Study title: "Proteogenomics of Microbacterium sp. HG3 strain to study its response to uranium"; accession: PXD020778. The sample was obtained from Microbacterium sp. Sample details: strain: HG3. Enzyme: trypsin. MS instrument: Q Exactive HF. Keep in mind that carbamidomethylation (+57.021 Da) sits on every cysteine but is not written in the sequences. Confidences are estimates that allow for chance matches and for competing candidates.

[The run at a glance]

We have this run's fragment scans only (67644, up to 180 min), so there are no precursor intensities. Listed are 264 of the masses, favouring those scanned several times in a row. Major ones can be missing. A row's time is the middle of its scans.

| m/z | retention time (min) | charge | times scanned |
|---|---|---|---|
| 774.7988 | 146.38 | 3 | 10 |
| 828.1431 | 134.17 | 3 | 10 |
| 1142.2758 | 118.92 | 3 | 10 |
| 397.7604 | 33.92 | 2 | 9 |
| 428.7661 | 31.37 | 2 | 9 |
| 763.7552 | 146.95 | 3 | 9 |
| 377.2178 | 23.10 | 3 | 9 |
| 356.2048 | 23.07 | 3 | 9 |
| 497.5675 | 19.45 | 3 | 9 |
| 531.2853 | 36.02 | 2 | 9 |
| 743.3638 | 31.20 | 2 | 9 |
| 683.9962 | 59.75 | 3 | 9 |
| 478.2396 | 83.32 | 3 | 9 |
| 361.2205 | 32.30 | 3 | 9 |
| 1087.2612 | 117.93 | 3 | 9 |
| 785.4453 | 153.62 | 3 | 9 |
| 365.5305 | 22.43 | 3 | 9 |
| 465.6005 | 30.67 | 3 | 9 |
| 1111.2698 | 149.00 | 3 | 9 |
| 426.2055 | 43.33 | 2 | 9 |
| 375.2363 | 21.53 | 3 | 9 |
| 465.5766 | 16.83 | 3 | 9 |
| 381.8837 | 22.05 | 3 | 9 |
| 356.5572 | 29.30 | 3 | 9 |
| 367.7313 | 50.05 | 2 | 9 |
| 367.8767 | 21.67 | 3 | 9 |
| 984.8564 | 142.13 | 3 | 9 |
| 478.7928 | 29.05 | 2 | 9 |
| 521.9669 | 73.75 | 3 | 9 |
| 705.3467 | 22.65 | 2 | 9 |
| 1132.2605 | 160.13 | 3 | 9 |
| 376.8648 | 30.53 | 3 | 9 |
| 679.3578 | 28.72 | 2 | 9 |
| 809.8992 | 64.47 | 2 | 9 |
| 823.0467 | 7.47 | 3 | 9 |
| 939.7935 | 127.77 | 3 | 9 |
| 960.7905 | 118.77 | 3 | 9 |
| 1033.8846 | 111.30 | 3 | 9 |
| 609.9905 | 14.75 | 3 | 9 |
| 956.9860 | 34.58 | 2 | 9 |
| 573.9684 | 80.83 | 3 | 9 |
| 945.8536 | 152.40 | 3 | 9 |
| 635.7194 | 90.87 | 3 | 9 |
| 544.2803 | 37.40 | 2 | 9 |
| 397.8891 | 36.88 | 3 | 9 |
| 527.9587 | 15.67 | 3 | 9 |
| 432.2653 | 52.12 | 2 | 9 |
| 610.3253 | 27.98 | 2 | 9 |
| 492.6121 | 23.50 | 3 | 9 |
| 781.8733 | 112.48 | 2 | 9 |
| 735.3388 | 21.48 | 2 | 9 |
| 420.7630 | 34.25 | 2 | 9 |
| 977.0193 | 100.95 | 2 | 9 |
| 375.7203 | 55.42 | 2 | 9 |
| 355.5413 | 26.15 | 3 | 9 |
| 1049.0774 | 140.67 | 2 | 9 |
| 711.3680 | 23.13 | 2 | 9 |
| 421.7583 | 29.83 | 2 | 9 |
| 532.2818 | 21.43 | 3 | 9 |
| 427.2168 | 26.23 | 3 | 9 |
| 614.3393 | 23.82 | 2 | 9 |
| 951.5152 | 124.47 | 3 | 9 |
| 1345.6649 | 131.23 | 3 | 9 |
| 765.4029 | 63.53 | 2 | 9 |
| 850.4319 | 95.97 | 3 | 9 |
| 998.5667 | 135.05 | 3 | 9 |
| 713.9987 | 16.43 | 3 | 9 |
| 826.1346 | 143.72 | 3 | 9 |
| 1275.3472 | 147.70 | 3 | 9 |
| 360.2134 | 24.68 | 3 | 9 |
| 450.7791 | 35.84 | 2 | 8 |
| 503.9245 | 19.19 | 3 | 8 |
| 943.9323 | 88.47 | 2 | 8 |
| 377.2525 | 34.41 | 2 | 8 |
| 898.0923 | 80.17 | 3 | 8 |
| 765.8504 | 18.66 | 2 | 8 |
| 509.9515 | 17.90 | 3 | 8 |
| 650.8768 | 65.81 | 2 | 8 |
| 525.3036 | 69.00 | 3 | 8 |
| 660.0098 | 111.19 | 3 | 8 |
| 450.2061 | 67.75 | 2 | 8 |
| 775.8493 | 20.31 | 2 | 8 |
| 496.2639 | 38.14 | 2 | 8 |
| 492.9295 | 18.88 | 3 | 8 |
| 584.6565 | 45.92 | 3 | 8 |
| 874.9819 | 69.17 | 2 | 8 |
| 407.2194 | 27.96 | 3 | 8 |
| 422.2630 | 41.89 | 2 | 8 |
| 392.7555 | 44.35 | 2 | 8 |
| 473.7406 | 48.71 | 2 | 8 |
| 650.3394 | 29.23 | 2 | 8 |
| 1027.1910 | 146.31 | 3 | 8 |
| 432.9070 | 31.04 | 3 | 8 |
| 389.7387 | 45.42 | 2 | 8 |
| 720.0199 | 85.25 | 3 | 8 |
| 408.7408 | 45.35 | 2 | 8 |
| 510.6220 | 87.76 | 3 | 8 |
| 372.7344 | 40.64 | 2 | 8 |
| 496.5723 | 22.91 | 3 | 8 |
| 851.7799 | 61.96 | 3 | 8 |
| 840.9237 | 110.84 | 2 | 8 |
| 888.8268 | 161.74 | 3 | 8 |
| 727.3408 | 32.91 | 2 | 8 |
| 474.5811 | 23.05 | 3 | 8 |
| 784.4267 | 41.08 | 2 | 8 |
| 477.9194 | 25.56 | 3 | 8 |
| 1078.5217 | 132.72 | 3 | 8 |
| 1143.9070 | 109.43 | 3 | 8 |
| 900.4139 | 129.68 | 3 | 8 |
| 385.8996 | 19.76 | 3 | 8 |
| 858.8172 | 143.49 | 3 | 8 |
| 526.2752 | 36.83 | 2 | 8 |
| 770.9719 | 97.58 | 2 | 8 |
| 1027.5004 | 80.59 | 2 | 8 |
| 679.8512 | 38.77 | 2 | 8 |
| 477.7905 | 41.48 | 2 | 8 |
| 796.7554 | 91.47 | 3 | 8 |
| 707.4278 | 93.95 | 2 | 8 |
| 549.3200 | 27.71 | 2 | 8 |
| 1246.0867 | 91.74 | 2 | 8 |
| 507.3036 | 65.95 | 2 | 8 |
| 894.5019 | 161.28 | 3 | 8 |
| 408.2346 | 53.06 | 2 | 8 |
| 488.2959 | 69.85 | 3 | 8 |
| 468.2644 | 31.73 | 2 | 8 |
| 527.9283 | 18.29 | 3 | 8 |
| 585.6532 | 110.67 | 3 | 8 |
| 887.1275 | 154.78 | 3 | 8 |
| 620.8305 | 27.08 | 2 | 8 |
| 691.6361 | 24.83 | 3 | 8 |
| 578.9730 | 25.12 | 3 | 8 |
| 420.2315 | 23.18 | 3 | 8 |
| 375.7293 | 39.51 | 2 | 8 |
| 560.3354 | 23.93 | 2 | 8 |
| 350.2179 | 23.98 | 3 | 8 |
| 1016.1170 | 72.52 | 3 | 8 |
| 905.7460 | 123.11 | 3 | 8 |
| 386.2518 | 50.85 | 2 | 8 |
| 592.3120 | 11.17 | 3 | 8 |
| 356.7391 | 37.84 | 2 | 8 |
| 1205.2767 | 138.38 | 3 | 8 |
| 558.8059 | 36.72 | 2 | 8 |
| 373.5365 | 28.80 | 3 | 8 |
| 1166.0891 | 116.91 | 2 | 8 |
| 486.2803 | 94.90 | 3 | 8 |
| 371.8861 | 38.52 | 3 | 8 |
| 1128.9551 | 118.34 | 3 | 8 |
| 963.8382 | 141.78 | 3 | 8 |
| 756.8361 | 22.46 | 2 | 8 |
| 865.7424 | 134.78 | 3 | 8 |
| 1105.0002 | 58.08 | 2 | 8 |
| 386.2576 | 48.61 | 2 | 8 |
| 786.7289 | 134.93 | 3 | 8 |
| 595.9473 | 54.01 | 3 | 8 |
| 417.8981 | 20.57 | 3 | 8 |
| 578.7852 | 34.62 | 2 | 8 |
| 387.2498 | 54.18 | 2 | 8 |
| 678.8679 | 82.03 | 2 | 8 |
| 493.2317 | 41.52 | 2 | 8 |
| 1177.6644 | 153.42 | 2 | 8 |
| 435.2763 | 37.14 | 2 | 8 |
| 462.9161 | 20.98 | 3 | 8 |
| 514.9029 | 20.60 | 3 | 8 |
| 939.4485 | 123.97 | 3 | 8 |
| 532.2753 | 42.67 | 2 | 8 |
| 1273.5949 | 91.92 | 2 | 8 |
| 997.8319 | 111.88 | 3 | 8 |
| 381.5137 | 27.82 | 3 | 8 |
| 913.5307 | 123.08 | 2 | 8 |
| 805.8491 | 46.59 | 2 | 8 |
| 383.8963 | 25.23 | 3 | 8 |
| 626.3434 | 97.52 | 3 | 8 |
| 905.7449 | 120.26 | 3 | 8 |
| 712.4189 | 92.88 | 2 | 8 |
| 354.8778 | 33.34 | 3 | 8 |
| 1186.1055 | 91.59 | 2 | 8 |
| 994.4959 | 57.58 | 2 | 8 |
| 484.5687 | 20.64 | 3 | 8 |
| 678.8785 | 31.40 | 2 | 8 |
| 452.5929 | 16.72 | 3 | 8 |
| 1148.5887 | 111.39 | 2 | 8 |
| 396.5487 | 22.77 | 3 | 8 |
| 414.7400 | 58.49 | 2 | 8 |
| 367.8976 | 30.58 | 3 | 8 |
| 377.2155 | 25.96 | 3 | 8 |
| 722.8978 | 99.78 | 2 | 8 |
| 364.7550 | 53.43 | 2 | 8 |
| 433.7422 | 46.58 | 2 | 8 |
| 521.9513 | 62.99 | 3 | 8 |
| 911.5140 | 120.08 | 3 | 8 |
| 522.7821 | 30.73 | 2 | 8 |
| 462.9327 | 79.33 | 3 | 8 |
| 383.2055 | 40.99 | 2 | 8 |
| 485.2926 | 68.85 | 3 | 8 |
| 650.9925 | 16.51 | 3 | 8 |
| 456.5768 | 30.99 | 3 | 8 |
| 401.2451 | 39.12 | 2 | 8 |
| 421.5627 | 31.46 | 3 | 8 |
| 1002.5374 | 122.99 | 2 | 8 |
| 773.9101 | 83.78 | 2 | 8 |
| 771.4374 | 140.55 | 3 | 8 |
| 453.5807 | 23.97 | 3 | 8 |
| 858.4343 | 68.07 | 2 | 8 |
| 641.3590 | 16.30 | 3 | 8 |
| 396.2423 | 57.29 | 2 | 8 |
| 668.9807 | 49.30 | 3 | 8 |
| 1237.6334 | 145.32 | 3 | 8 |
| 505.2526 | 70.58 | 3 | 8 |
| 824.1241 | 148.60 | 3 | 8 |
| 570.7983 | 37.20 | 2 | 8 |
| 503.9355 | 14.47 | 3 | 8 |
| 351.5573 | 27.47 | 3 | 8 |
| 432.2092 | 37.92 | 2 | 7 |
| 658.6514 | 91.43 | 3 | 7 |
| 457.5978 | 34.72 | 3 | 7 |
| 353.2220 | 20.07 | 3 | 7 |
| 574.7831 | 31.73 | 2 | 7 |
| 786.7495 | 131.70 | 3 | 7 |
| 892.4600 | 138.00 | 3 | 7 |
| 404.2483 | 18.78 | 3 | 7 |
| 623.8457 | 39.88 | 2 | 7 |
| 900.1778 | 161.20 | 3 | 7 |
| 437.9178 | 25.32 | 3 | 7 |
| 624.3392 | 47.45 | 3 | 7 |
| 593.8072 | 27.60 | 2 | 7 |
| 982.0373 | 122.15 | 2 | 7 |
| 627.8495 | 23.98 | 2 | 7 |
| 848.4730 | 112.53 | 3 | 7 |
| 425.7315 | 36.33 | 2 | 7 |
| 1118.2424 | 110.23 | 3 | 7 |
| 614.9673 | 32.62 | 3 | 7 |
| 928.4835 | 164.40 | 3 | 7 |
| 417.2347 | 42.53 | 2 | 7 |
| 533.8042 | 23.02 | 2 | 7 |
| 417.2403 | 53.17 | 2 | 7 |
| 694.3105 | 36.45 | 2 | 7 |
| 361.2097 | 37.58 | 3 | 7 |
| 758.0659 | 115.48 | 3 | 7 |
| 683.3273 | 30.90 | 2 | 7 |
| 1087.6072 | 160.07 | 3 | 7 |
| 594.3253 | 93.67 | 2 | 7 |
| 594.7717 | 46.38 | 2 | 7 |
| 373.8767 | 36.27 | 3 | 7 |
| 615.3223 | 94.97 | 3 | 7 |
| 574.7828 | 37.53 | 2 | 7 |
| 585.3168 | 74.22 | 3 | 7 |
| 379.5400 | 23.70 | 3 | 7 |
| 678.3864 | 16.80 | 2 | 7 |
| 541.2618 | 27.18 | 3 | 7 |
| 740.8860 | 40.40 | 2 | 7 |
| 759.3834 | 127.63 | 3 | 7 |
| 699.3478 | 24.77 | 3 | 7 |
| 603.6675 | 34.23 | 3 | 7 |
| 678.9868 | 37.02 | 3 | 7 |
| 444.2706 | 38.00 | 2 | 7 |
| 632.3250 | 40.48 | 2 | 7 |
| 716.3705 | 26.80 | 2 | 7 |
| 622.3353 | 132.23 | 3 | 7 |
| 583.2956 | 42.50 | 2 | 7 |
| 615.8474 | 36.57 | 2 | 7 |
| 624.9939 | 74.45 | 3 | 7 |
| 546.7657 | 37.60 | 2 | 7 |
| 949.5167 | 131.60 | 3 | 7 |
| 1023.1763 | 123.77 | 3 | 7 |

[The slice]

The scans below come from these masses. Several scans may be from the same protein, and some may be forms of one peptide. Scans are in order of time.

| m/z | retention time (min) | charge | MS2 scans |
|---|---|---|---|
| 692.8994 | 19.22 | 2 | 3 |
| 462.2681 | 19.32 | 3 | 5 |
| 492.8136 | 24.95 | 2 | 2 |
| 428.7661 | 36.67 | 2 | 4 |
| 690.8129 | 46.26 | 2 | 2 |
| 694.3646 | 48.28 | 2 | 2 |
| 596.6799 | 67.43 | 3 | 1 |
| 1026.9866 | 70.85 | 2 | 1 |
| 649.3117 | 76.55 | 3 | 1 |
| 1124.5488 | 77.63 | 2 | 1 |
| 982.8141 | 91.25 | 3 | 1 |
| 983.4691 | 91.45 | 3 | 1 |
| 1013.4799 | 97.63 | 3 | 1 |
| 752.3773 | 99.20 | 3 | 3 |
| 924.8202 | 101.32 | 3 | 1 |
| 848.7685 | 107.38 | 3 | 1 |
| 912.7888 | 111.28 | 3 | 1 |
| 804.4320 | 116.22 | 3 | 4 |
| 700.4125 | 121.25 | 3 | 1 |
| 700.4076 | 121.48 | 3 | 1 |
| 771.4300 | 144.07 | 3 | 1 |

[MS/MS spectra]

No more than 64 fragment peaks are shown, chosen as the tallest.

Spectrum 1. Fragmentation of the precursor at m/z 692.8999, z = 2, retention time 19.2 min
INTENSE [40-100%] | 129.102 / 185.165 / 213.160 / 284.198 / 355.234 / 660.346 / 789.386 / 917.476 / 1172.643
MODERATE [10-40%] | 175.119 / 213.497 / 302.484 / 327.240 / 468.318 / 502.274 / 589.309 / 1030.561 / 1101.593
Labelled peaks: 175.119 -> y1 +R; 502.274 -> y5; 589.309 -> y6 +S; 660.346 -> y7 +A; 789.386 -> y8 +E; 917.476 -> y9 +K; 1030.561 -> y10 +L; 1101.593 -> y11 +A; 1172.643 -> y12 +A; 213.160 -> b2 +IV; 284.198 -> b3 +A; 355.234 -> b4 +A; 468.318 -> b5 +L; 185.165 -> a2; 327.240 -> a4
Hits:
- IVAALKEASGNGVR, probability 99%

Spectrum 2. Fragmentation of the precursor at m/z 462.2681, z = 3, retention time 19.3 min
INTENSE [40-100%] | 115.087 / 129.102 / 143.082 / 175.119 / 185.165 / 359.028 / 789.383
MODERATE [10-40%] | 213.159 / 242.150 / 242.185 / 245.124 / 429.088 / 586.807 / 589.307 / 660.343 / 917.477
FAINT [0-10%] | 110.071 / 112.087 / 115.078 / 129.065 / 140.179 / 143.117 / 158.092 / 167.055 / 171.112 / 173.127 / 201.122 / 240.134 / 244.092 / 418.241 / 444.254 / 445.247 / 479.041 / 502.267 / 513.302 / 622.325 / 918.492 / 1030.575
Same neutral mass as scan 1, in a different charge state and at about the same time. Shared peaks include scan 1's b2, y1, y5, y6, y7, y8, y9 and y10.
Labelled peaks: 175.119 -> y1 +R; 445.247 -> y4 +NGV; 502.267 -> y5 +G; 589.307 -> y6 +S; 660.343 -> y7 +A; 789.383 -> y8 +E; 917.477 -> y9 +K; 1030.575 -> y10 +L; 213.159 -> b2 +IV; 158.092 -> y1-NH3; 185.165 -> a2; 115.087 -> int AA-CO; 143.082 -> int AA; 143.117 -> int VA-CO; 171.112 -> int VA; 242.150 -> int VAA; 242.185 -> int LK; 112.087 -> immonium R-NH3
Hits:
- IVAALKEASGNGVR, probability 99%

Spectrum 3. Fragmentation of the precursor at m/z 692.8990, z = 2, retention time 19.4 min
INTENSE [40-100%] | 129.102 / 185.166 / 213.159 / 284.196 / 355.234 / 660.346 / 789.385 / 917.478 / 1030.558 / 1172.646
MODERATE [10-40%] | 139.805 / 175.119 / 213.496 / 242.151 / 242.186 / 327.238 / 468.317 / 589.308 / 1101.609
The same neutral mass as scan 2, at another charge and at about the same time. The peaks in common include scan 2's b2, y1, y6, y7, y8, y9 and y10.
Labelled peaks: 175.119 -> y1 +R; 589.308 -> y6; 660.346 -> y7 +A; 789.385 -> y8 +E; 917.478 -> y9 +K; 1030.558 -> y10 +L; 1101.609 -> y11 +A; 1172.646 -> y12 +A; 213.159 -> b2 +IV; 284.196 -> b3 +A; 355.234 -> b4 +A; 468.317 -> b5 +L; 185.166 -> a2; 327.238 -> a4; 242.151 -> int VAA; 242.186 -> int LK
Hits:
- IVAALKEASGNGVR, probability 99%

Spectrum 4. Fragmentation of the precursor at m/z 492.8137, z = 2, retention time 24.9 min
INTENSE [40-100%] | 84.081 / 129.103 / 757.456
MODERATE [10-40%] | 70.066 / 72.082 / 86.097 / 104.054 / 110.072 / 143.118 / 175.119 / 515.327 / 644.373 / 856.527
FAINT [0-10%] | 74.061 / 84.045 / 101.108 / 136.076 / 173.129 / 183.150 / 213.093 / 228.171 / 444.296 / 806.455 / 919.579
Labelled peaks: 175.119 -> y1 +R; 444.296 -> y4 +VLG; 515.327 -> y5 +A; 644.373 -> y6 +E; 757.456 -> y7 +I; 856.527 -> y8 +V; 228.171 -> b2 +KV; 101.108 -> a1; 72.082 -> immonium V; 84.045 -> immonium E-H2O; 84.081 -> immonium K-NH3; 86.097 -> immonium L/I
Hits:
- KVIEAVLGR, probability 99%
Source protein: Penicillin-binding transpeptidase domain-containing protein (PWF71_00160, A0AAJ6ANG7, Microbacterium maritypicum)

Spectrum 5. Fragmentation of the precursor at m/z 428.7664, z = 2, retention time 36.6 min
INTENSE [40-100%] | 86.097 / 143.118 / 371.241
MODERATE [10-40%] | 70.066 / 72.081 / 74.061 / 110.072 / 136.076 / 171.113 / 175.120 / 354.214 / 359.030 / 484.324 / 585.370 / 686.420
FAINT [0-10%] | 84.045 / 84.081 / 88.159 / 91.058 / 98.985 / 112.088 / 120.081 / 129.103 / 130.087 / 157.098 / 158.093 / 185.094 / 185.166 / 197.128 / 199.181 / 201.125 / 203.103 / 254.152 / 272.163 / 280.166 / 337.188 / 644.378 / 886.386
Labelled peaks: 175.120 -> y1 +R; 371.241 -> y3 +PV; 484.324 -> y4 +L; 585.370 -> y5 +T; 686.420 -> y6 +T; 171.113 -> b2 +GL; 272.163 -> b3 +T; 158.093 -> y1-NH3; 354.214 -> y3-NH3; 254.152 -> b3-H2O; 143.118 -> a2; 185.094 -> int TT-H2O; 197.128 -> int PV; 203.103 -> int TT; 70.066 -> immonium P; 72.081 -> immonium V; 74.061 -> immonium T; 86.097 -> immonium L/I; 112.088 -> immonium R-NH3
Hits:
- GLTTLPVR, probability 99%
Source protein: homocysteine desulfhydrase (PWF71_16945, A0AAJ5VB38, Microbacterium maritypicum)

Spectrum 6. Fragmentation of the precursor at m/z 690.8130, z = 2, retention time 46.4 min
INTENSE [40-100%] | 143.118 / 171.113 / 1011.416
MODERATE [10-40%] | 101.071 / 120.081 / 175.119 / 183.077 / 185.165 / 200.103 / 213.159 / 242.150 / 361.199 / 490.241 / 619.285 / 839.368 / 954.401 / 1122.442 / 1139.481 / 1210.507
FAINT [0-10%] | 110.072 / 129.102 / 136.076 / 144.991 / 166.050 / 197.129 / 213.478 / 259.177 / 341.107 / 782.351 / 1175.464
Labelled peaks: 175.119 -> y1 +R; 361.199 -> y2 +W; 490.241 -> y3 +E; 619.285 -> y4 +E; 782.351 -> y5 +Y; 839.368 -> y6 +G; 954.401 -> y7 +D; 1011.416 -> y8 +G; 1139.481 -> y9 +Q; 1210.507 -> y10 +A; 171.113 -> b2 +GL; 242.150 -> b3 +A; 1122.442 -> y9-NH3; 143.118 -> a2; 200.103 -> int AQ; 101.071 -> immonium Q; 136.076 -> immonium Y
Hits:
- GLAQGDGYEEWR, probability 99%
Source protein: Glycogen debranching protein GlgX (glgX, A0ACD4B1J9, Microbacterium maritypicum)

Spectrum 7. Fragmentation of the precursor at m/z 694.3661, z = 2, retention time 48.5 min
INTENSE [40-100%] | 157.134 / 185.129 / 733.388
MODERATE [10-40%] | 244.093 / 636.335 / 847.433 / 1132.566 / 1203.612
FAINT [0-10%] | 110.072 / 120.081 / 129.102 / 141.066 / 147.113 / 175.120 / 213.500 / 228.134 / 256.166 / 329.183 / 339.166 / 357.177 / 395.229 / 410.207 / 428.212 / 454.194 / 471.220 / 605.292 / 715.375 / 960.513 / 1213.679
Labelled peaks: 147.113 -> y1 +K; 395.229 -> y3 +TF; 636.335 -> y6 +PGS; 733.388 -> y7 +P; 847.433 -> y8 +N; 960.513 -> y9 +L; 1132.566 -> y11 +GD; 1203.612 -> y12 +A; 185.129 -> b2 +AI; 256.166 -> b3 +A; 428.212 -> b5 +GD; 129.102 -> y1-H2O; 715.375 -> y7-H2O; 410.207 -> b5-H2O; 157.134 -> a2; 228.134 -> int LN; 244.093 -> int AGD; 339.166 -> int PPGS; 357.177 -> int IAGD; 120.081 -> immonium F
Hits:
- AIAGDLNPPGSTFK, probability 99%
Source protein: Penicillin-binding transpeptidase domain-containing protein (PWF71_00160, A0AAJ6ANG7, Microbacterium maritypicum)

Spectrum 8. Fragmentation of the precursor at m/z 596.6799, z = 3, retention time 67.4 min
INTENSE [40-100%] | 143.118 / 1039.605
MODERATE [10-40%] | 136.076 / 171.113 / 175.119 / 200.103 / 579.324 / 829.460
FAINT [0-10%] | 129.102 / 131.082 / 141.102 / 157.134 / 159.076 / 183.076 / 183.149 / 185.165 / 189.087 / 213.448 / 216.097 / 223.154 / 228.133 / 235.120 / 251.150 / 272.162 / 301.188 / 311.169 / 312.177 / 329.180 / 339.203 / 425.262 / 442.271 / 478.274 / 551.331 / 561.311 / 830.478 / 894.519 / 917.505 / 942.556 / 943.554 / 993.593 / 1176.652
Labelled peaks: 175.119 -> y1 +R; 312.177 -> y2 +H; 425.262 -> y3 +L; 829.460 -> y7; 942.556 -> y8 +L; 1039.605 -> y9 +P; 1176.652 -> y10 +H; 171.113 -> b2 +AV; 272.162 -> b3 +T; 329.180 -> b4 +G; 311.169 -> b4-H2O; 143.118 -> a2; 301.188 -> a4; 894.519 -> precursor²⁺; 131.082 -> int TG-CO; 159.076 -> int TG; 216.097 -> int TGG; 223.154 -> int LH-CO; 228.133 -> int GGL; 235.120 -> int HP; 251.150 -> int LH; 339.203 -> int PLGA; 136.076 -> immonium Y; 943.554 -> y8+i
Hits:
- AVTGGLLHPLGAYLLHR, probability 99%
Source protein: homocysteine desulfhydrase (PWF71_16945, A0AAJ5VB38, Microbacterium maritypicum)

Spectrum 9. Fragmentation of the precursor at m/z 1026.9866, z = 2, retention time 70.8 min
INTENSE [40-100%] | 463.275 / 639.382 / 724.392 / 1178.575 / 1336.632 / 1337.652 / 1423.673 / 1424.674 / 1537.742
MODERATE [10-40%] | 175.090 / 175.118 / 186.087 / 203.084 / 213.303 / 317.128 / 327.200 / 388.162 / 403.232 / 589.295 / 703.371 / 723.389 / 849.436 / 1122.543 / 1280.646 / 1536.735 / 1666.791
Labelled peaks: 175.118 -> y1 +R; 403.232 -> y3 +VE; 589.295 -> y5 +GE; 849.436 -> y7 +FL; 1178.575 -> y11; 1336.632 -> y13 +GT; 1423.673 -> y14 +S; 1536.735 -> y15 +L; 203.084 -> b2 +AM; 317.128 -> b3 +N; 388.162 -> b4 +A; 175.090 -> a2
Hits:
- AMNAELSGTGSNAFLGEVER, probability 99%
Source protein: Penicillin-binding transpeptidase domain-containing protein (PWF71_00160, A0AAJ6ANG7, Microbacterium maritypicum)

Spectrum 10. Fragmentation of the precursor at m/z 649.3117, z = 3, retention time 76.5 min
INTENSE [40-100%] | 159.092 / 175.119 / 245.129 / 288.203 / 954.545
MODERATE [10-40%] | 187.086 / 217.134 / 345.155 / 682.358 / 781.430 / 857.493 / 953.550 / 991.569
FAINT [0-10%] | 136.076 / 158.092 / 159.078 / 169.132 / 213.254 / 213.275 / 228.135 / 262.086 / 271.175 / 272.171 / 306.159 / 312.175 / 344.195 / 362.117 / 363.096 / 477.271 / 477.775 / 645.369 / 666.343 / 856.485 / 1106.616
Labelled peaks: 175.119 -> y1 +R; 312.175 -> y2 +H; 682.358 -> y5 +EQL; 781.430 -> y6 +V; 991.569 -> y8 +PL; 1106.616 -> y9 +D; 159.078 -> b2 +TG; 345.155 -> b3 +W; 158.092 -> y1-NH3; 262.086 -> int TC; 363.096 -> int CSD; 159.092 -> immonium W
Hits:
- TGWFTCSDPLVEQLHR, probability 99%

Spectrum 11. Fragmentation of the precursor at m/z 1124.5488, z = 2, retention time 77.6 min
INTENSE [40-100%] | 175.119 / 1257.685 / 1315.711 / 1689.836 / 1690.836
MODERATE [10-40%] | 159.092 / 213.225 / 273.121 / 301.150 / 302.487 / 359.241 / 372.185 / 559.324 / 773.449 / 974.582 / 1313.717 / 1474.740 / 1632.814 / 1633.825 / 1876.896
Labelled peaks: 175.119 -> y1 +R; 359.241 -> y3 +AI; 559.324 -> y5 +AE; 773.449 -> y7 +TI; 1313.717 -> y13; 301.150 -> b3 +VSN; 372.185 -> b4 +A; 273.121 -> int SNA; 159.092 -> immonium W
Hits:
- VSNAWGGTCGPGETVTIAEAIR as its M+2 isotope, probability 65%
- VSNAWGSACGPGETVTIAEAIR as its M+2 isotope, probability 25%
Source protein: Penicillin-binding transpeptidase domain-containing protein (PWF71_00160, A0AAJ6ANG7, Microbacterium maritypicum), if the peptide is right

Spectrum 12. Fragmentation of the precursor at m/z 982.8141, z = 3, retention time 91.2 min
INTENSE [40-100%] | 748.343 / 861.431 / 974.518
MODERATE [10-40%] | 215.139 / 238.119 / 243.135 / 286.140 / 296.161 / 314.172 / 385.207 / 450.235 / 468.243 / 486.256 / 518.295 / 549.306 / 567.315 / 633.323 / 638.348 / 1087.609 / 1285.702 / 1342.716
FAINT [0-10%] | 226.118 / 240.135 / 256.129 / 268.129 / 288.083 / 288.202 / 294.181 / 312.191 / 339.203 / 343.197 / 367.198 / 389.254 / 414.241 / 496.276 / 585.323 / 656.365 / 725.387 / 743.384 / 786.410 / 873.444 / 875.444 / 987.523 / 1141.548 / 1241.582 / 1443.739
Labelled peaks: 288.202 -> y2 +IR; 389.254 -> y3 +T; 518.295 -> y4 +E; 633.323 -> y5 +D; 748.343 -> y6 +D; 861.431 -> y7 +L; 974.518 -> y8 +I; 1087.609 -> y9 +L; 1285.702 -> y11 +PT; 1342.716 -> y12 +G; 243.135 -> b2 +EL; 314.172 -> b3 +A; 385.207 -> b4 +A; 486.256 -> b5 +T; 585.323 -> b6 +V; 656.365 -> b7 +A; 743.384 -> b8 +S; 296.161 -> b3-H2O; 367.198 -> b4-H2O; 468.243 -> b5-H2O; 567.315 -> b6-H2O; 638.348 -> b7-H2O; 725.387 -> b8-H2O; 215.139 -> a2; 238.119 -> int TGP-H2O; 256.129 -> int TGP; 288.083 -> int DGD; 294.181 -> int PTL-H2O; 312.191 -> int PTL; 343.197 -> int AATV
Hits:
- ELAATVASTDAADGDDTGPTLILDDETIR, probability 90%

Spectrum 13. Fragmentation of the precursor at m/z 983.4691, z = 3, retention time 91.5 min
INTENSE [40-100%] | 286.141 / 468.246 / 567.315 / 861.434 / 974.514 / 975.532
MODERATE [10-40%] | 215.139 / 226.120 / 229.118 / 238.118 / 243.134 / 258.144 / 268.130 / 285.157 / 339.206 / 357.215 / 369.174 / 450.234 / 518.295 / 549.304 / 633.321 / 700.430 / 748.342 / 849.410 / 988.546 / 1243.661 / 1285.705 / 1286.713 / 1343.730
Labelled peaks: 518.295 -> y4; 633.321 -> y5 +D; 748.342 -> y6 +D; 861.434 -> y7 +L; 974.514 -> y8 +I; 1285.705 -> y11 +PTL; 243.134 -> b2 +EL; 468.246 -> b5-H2O; 567.315 -> b6-H2O; 215.139 -> a2; 229.118 -> int LD; 258.144 -> int VAS; 357.215 -> int LAAT; 1286.713 -> y11+i
Hits:
- ELAATVASTDAADGDDTGPTLILDDETIR as its M+2 isotope, probability 90%

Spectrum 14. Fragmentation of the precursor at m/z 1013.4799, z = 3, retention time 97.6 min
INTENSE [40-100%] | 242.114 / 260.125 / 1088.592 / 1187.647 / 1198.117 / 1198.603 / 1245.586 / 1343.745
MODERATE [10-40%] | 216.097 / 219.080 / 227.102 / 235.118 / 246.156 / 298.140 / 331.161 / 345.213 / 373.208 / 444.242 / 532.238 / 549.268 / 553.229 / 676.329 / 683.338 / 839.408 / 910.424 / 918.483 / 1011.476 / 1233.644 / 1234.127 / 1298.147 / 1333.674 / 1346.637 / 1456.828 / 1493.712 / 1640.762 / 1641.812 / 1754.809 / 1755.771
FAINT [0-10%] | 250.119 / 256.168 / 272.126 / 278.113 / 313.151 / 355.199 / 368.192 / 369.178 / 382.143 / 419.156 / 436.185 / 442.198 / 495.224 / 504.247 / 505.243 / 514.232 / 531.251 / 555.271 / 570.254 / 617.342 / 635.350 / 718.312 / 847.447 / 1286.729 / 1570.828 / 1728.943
Labelled peaks: 246.156 -> y2 +AR; 504.247 -> y4 +EE; 676.329 -> y6 +AT; 910.424 -> y8 +AY; 1011.476 -> y9 +T; 1245.586 -> y11 +PH; 1346.637 -> y12 +T; 1493.712 -> y13 +F; 1640.762 -> y14 +F; 1754.809 -> y15 +N; 549.268 -> b5; 368.192 -> b4-H2O; 369.178 -> b4-NH3; 531.251 -> b5-H2O; 532.238 -> b5-NH3; 718.312 -> b6-NH3; 436.185 -> int GYNT
Hits:
- GLTNYWGYNTLNFFTPHTAYATEEAR as its M+1 isotope, probability 85%
Source protein: Glycogen debranching protein GlgX (glgX, A0ACD4B1J9, Microbacterium maritypicum)

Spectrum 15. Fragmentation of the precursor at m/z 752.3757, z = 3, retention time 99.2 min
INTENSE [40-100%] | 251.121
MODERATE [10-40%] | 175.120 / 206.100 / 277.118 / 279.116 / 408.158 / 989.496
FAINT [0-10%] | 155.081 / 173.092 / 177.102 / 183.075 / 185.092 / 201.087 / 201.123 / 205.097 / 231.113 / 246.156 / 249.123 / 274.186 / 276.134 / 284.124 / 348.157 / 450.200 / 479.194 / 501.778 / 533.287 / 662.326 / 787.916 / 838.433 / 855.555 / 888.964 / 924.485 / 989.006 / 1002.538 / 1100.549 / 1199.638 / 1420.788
Labelled peaks: 175.120 -> y1 +R; 246.156 -> y2 +A; 533.287 -> y4 +TW; 662.326 -> y5 +E; 1002.538 -> y8 +ALR; 501.778 -> y8²⁺; 787.916 -> y14²⁺; 838.433 -> y15²⁺ +T; 888.964 -> y16²⁺ +T; 924.485 -> y17²⁺ +A; 989.006 -> y18²⁺ +E; 279.116 -> b2 +MF; 408.158 -> b3 +E; 479.194 -> b4 +A; 1100.549 -> y9-NH3; 251.121 -> a2; 155.081 -> int AT-H2O; 173.092 -> int AT; 183.075 -> int EA-H2O; 201.087 -> int EA; 249.123 -> int FE-CO; 277.118 -> int FE; 348.157 -> int FEA
Hits:
- MFEATTTSGLVDALRETWAR, probability 99%

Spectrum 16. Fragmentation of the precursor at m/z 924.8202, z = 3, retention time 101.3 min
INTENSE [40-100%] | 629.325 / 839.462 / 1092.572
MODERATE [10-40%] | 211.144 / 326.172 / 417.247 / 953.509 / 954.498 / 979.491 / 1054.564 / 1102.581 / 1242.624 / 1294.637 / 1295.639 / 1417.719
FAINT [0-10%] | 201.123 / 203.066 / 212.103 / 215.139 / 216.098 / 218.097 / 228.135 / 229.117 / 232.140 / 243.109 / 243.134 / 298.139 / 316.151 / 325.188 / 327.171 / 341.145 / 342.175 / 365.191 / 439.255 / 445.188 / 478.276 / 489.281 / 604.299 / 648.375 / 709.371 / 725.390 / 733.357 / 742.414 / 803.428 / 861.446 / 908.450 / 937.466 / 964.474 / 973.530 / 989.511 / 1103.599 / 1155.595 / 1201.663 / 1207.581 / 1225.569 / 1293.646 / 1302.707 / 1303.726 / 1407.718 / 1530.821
Labelled peaks: 417.247 -> y3 +LER; 629.325 -> y5 +PD; 742.414 -> y6 +L; 839.462 -> y7 +P; 953.509 -> y8 +N; 1054.564 -> y9 +T; 1155.595 -> y10 +T; 1242.624 -> y11 +S; 203.066 -> b2 +SD; 316.151 -> b3 +L; 445.188 -> b4 +E; 908.450 -> b9; 979.491 -> b10 +A; 1092.572 -> b11 +L; 1302.707 -> b13 +PI; 1417.719 -> b14 +D; 709.371 -> b14²⁺; 1530.821 -> b15 +L; 725.390 -> y6-NH3; 298.139 -> b3-H2O; 201.123 -> int LS; 211.144 -> int LP; 212.103 -> int NP; 215.139 -> int LE-CO; 216.098 -> int TN; 228.135 -> int GLG; 229.117 -> int DL; 243.134 -> int LE; 325.188 -> int NPL; 326.172 -> int PID; 365.191 -> int GVHA; 439.255 -> int LPID
Hits:
- SDLEGLGVHALPIDLSTTNPLPDLER, probability 50%
- SDLEGLGVHALPIDLSTTNPLPDIER, probability 50%
Source protein: homocysteine desulfhydrase (PWF71_16945, A0AAJ5VB38, Microbacterium maritypicum)

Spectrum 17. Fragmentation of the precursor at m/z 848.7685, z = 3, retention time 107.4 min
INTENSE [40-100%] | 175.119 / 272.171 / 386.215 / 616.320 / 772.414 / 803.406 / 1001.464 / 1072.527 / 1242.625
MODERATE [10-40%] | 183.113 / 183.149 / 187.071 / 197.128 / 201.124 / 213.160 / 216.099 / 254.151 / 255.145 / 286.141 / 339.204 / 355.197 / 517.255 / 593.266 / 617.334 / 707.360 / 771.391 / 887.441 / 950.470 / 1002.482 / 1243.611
Labelled peaks: 175.119 -> y1 +R; 272.171 -> y2 +P; 386.215 -> y3 +N; 517.255 -> y4 +M; 616.320 -> y5 +V; 772.414 -> y7 +GV; 887.441 -> y8 +D; 1072.527 -> y10 +AN; 1242.625 -> y12 +GL; 201.124 -> b2 +VT; 255.145 -> y2-NH3; 183.113 -> b2-H2O; 254.151 -> b3-H2O; 355.197 -> b4-H2O; 216.099 -> int SAG; 339.204 -> int PLQ
Hits:
- VTATPLQMAMVSAGLANDGVVMNPR as its M+1 isotope, probability 90%
Source protein: Penicillin-binding transpeptidase domain-containing protein (PWF71_00160, A0AAJ6ANG7, Microbacterium maritypicum)

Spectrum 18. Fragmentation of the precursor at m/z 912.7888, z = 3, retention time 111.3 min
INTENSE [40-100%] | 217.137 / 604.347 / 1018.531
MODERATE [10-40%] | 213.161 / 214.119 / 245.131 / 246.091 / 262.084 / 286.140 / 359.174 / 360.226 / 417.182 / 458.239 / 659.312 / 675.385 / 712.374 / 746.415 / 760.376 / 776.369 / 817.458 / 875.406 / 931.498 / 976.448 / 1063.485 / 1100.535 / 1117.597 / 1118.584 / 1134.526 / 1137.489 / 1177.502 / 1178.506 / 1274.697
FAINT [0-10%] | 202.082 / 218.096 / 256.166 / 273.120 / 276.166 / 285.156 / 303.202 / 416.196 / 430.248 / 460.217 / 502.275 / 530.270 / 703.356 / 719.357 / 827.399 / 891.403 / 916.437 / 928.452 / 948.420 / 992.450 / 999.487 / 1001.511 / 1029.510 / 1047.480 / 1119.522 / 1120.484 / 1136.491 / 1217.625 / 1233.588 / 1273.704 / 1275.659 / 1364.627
Labelled peaks: 303.202 -> y3 +GVK; 360.226 -> y4 +G; 604.347 -> y6 +PF; 675.385 -> y7 +A; 746.415 -> y8 +A; 817.458 -> y9 +A; 931.498 -> y10 +N; 1018.531 -> y11 +S; 1117.597 -> y12 +V; 1273.704 -> y14 +GV; 245.131 -> b2 +MI; 417.182 -> b4 +DG; 530.270 -> b5 +L; 659.312 -> b6 +E; 948.420 -> b9 +TGM; 1136.491 -> b11 +MG; 1001.511 -> y11-NH3; 217.137 -> a2; 202.082 -> int SN; 214.119 -> int NV; 256.166 -> int VGV; 273.120 -> int SNA; 285.156 -> int GLN; 286.140 -> int IDG; 359.174 -> int PFGG; 416.196 -> int MGLN; 458.239 -> int PFGGV; 1137.489 -> b11+i; 1274.697 -> y14+i
Hits:
- MIDGLETGMMGLNVGVVSNAAAPFGGVK as its M+1 isotope, probability 90%
Source protein: NAD-dependent succinate-semialdehyde dehydrogenase (NMQ05_14295, A0ACD4B3R4, Microbacterium maritypicum)

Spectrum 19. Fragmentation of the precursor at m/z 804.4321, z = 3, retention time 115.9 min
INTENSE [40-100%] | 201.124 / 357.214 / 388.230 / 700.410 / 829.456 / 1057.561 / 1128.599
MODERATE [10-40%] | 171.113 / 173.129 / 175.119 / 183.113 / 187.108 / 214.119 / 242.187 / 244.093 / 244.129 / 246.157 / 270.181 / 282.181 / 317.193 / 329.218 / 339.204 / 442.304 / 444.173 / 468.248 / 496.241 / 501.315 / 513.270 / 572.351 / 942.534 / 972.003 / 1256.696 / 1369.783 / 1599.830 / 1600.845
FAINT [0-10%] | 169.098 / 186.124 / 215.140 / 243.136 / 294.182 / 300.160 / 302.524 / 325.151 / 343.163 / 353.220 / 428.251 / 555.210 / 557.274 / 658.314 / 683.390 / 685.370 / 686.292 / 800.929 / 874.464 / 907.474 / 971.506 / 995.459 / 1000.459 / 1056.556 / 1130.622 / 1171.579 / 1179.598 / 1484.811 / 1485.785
Labelled peaks: 175.119 -> y1 +R; 246.157 -> y2 +A; 317.193 -> y3 +A; 388.230 -> y4 +A; 501.315 -> y5 +L; 572.351 -> y6 +A; 700.410 -> y7 +Q; 829.456 -> y8 +E; 942.534 -> y9 +L; 1057.561 -> y10 +D; 1128.599 -> y11 +A; 1256.696 -> y12 +K; 1369.783 -> y13 +L; 1484.811 -> y14 +D; 1599.830 -> y15 +D; 971.506 -> y18²⁺ +ENV; 1056.556 -> y20²⁺ +GI; 201.124 -> b2 +LS; 357.214 -> b4 +VG; 683.390 -> y7-NH3; 183.113 -> b2-H2O; 282.181 -> b3-H2O; 339.204 -> b4-H2O; 173.129 -> a2; 329.218 -> a4; 169.098 -> int SV-H2O; 171.113 -> int GI; 186.124 -> int NV-CO; 187.108 -> int SV; 214.119 -> int NV; 215.140 -> int IE-CO; 242.187 -> int LK; 243.136 -> int IE; 244.093 -> int EN; 244.129 -> int SVG; 270.181 -> int VGI; 325.151 -> int ENV-H2O; 343.163 -> int ENV; 428.251 -> int DLKA; 444.173 -> int NVDD; 1600.845 -> y15+i
Hits:
- LSVGIENVDDLKADLEQALAAAR, probability 99%

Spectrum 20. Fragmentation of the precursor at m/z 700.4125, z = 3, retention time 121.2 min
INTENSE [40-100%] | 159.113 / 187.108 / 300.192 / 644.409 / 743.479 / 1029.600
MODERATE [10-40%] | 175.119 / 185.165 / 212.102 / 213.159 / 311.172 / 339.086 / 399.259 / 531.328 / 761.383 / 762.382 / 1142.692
Labelled peaks: 175.119 -> y1 +R; 531.328 -> y5; 644.409 -> y6 +L; 743.479 -> y7 +V; 1029.600 -> y10 +SAQ; 1142.692 -> y11 +L; 187.108 -> b2 +SV; 300.192 -> b3 +L; 399.259 -> b4 +V; 159.113 -> a2; 185.165 -> int VL-CO; 212.102 -> int PN; 213.159 -> int VL; 311.172 -> int PNV
Hits:
- SVLVFTPNVLSAQVLAATLR, probability 90%

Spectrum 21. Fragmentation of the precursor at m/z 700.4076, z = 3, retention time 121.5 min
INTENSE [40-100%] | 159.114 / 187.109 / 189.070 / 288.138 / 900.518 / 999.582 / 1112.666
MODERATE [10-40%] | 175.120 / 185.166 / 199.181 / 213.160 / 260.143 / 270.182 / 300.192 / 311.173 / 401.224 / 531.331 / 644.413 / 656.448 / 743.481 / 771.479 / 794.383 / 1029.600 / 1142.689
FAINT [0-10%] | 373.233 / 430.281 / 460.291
The same precursor as scan 20 and at about the same time. Recurring here: scan 20's b2, b3, y1, y5, y6, y7, y10 and y11.
Labelled peaks: 175.120 -> y1 +R; 460.291 -> y4 +ATL; 531.331 -> y5 +A; 644.413 -> y6 +L; 743.481 -> y7 +V; 1029.600 -> y10 +SAQ; 1142.689 -> y11 +L; 900.518 -> y17²⁺; 187.109 -> b2 +SV; 300.192 -> b3 +L; 159.114 -> a2; 185.166 -> int VL-CO; 213.160 -> int VL; 311.173 -> int PNV
Hits:
- SVLVFTPNVLSAQVLAATLR, probability 90%
Probably co-isolated: MGVLVEDLLALAR, 2+, precursor 700.40. Ions: 189.070 -> b2; 288.138 -> b3; 401.224 -> b4; 430.281 -> y4; 656.448 -> y6; 771.479 -> y7; 999.582 -> y9; 1112.666 -> y10

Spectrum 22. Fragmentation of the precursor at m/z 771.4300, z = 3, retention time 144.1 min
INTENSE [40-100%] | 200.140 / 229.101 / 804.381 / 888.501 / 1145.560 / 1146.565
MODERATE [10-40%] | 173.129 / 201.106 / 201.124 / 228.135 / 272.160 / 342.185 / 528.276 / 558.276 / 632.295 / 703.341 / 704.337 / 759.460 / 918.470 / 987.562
Labelled peaks: 632.295 -> y6; 703.341 -> y7 +A; 804.381 -> y8 +T; 1145.560 -> y11 +PML; 228.135 -> b2 +NL; 200.140 -> a2; 272.160 -> int LGT; 342.185 -> int IPM; 1146.565 -> y11+i
Hits:
- NLLGTLLLSAGIPMLTAGDEVGR as its M+1 isotope, probability 60%
Source protein: Glycogen debranching protein GlgX (glgX, A0ACD4B1J9, Microbacterium maritypicum), if the peptide is right

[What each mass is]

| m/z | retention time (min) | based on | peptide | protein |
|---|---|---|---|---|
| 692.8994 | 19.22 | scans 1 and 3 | IVAALKEASGNGVR | - |
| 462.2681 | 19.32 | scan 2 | IVAALKEASGNGVR | - |
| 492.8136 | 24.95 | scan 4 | KVIEAVLGR | Penicillin-binding transpeptidase domain-containing protein (A0AAJ6ANG7) |
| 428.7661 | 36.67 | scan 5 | GLTTLPVR | homocysteine desulfhydrase (A0AAJ5VB38) |
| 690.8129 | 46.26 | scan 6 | GLAQGDGYEEWR | glgX |
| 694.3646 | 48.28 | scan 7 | AIAGDLNPPGSTFK | Penicillin-binding transpeptidase domain-containing protein (A0AAJ6ANG7) |
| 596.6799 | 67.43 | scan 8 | AVTGGLLHPLGAYLLHR | homocysteine desulfhydrase (A0AAJ5VB38) |
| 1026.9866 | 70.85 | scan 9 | AMNAELSGTGSNAFLGEVER | Penicillin-binding transpeptidase domain-containing protein (A0AAJ6ANG7) |
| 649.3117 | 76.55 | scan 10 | TGWFTCSDPLVEQLHR | - |
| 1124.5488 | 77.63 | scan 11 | VSNAWGGTCGPGETVTIAEAIR as its M+2 isotope (uncertain) | Penicillin-binding transpeptidase domain-containing protein (A0AAJ6ANG7), if the peptide is right |
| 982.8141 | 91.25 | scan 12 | ELAATVASTDAADGDDTGPTLILDDETIR | - |
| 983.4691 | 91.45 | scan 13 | ELAATVASTDAADGDDTGPTLILDDETIR as its M+2 isotope | - |
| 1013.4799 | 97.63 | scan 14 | GLTNYWGYNTLNFFTPHTAYATEEAR as its M+1 isotope | glgX |
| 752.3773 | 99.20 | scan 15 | MFEATTTSGLVDALRETWAR | - |
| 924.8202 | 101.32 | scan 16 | SDLEGLGVHALPIDLSTTNPLPDLER (I or L uncertain) | homocysteine desulfhydrase (A0AAJ5VB38) |
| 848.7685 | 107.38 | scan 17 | VTATPLQMAMVSAGLANDGVVMNPR as its M+1 isotope | Penicillin-binding transpeptidase domain-containing protein (A0AAJ6ANG7) |
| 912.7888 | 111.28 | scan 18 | MIDGLETGMMGLNVGVVSNAAAPFGGVK as its M+1 isotope | NAD-dependent succinate-semialdehyde dehydrogenase (A0ACD4B3R4) |
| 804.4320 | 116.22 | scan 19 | LSVGIENVDDLKADLEQALAAAR | - |
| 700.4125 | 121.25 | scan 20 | SVLVFTPNVLSAQVLAATLR | - |
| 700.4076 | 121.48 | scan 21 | SVLVFTPNVLSAQVLAATLR | - |
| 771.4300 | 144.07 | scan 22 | NLLGTLLLSAGIPMLTAGDEVGR as its M+1 isotope (uncertain) | glgX, if the peptide is right |

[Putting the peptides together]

- Scans 4, 7, 9 and 17: 4 peptides of Penicillin-binding transpeptidase domain-containing protein (PWF71_00160, A0AAJ6ANG7, Microbacterium maritypicum). These scans cover residues 104-123, 209-222, 339-363 and 476-484 of its 484 residues. Scan 11 may belong here too.
- Scans 5, 8 and 16: 3 peptides of homocysteine desulfhydrase (PWF71_16945, A0AAJ5VB38, Microbacterium maritypicum). These scans cover residues 17-42 and 239-263 of its 416 residues.
- Scans 6 and 14: 2 peptides of Glycogen debranching protein GlgX (glgX, A0ACD4B1J9, Microbacterium maritypicum). These scans cover residues 106-117 and 203-228 of its 690 residues. Scan 22 may belong here too.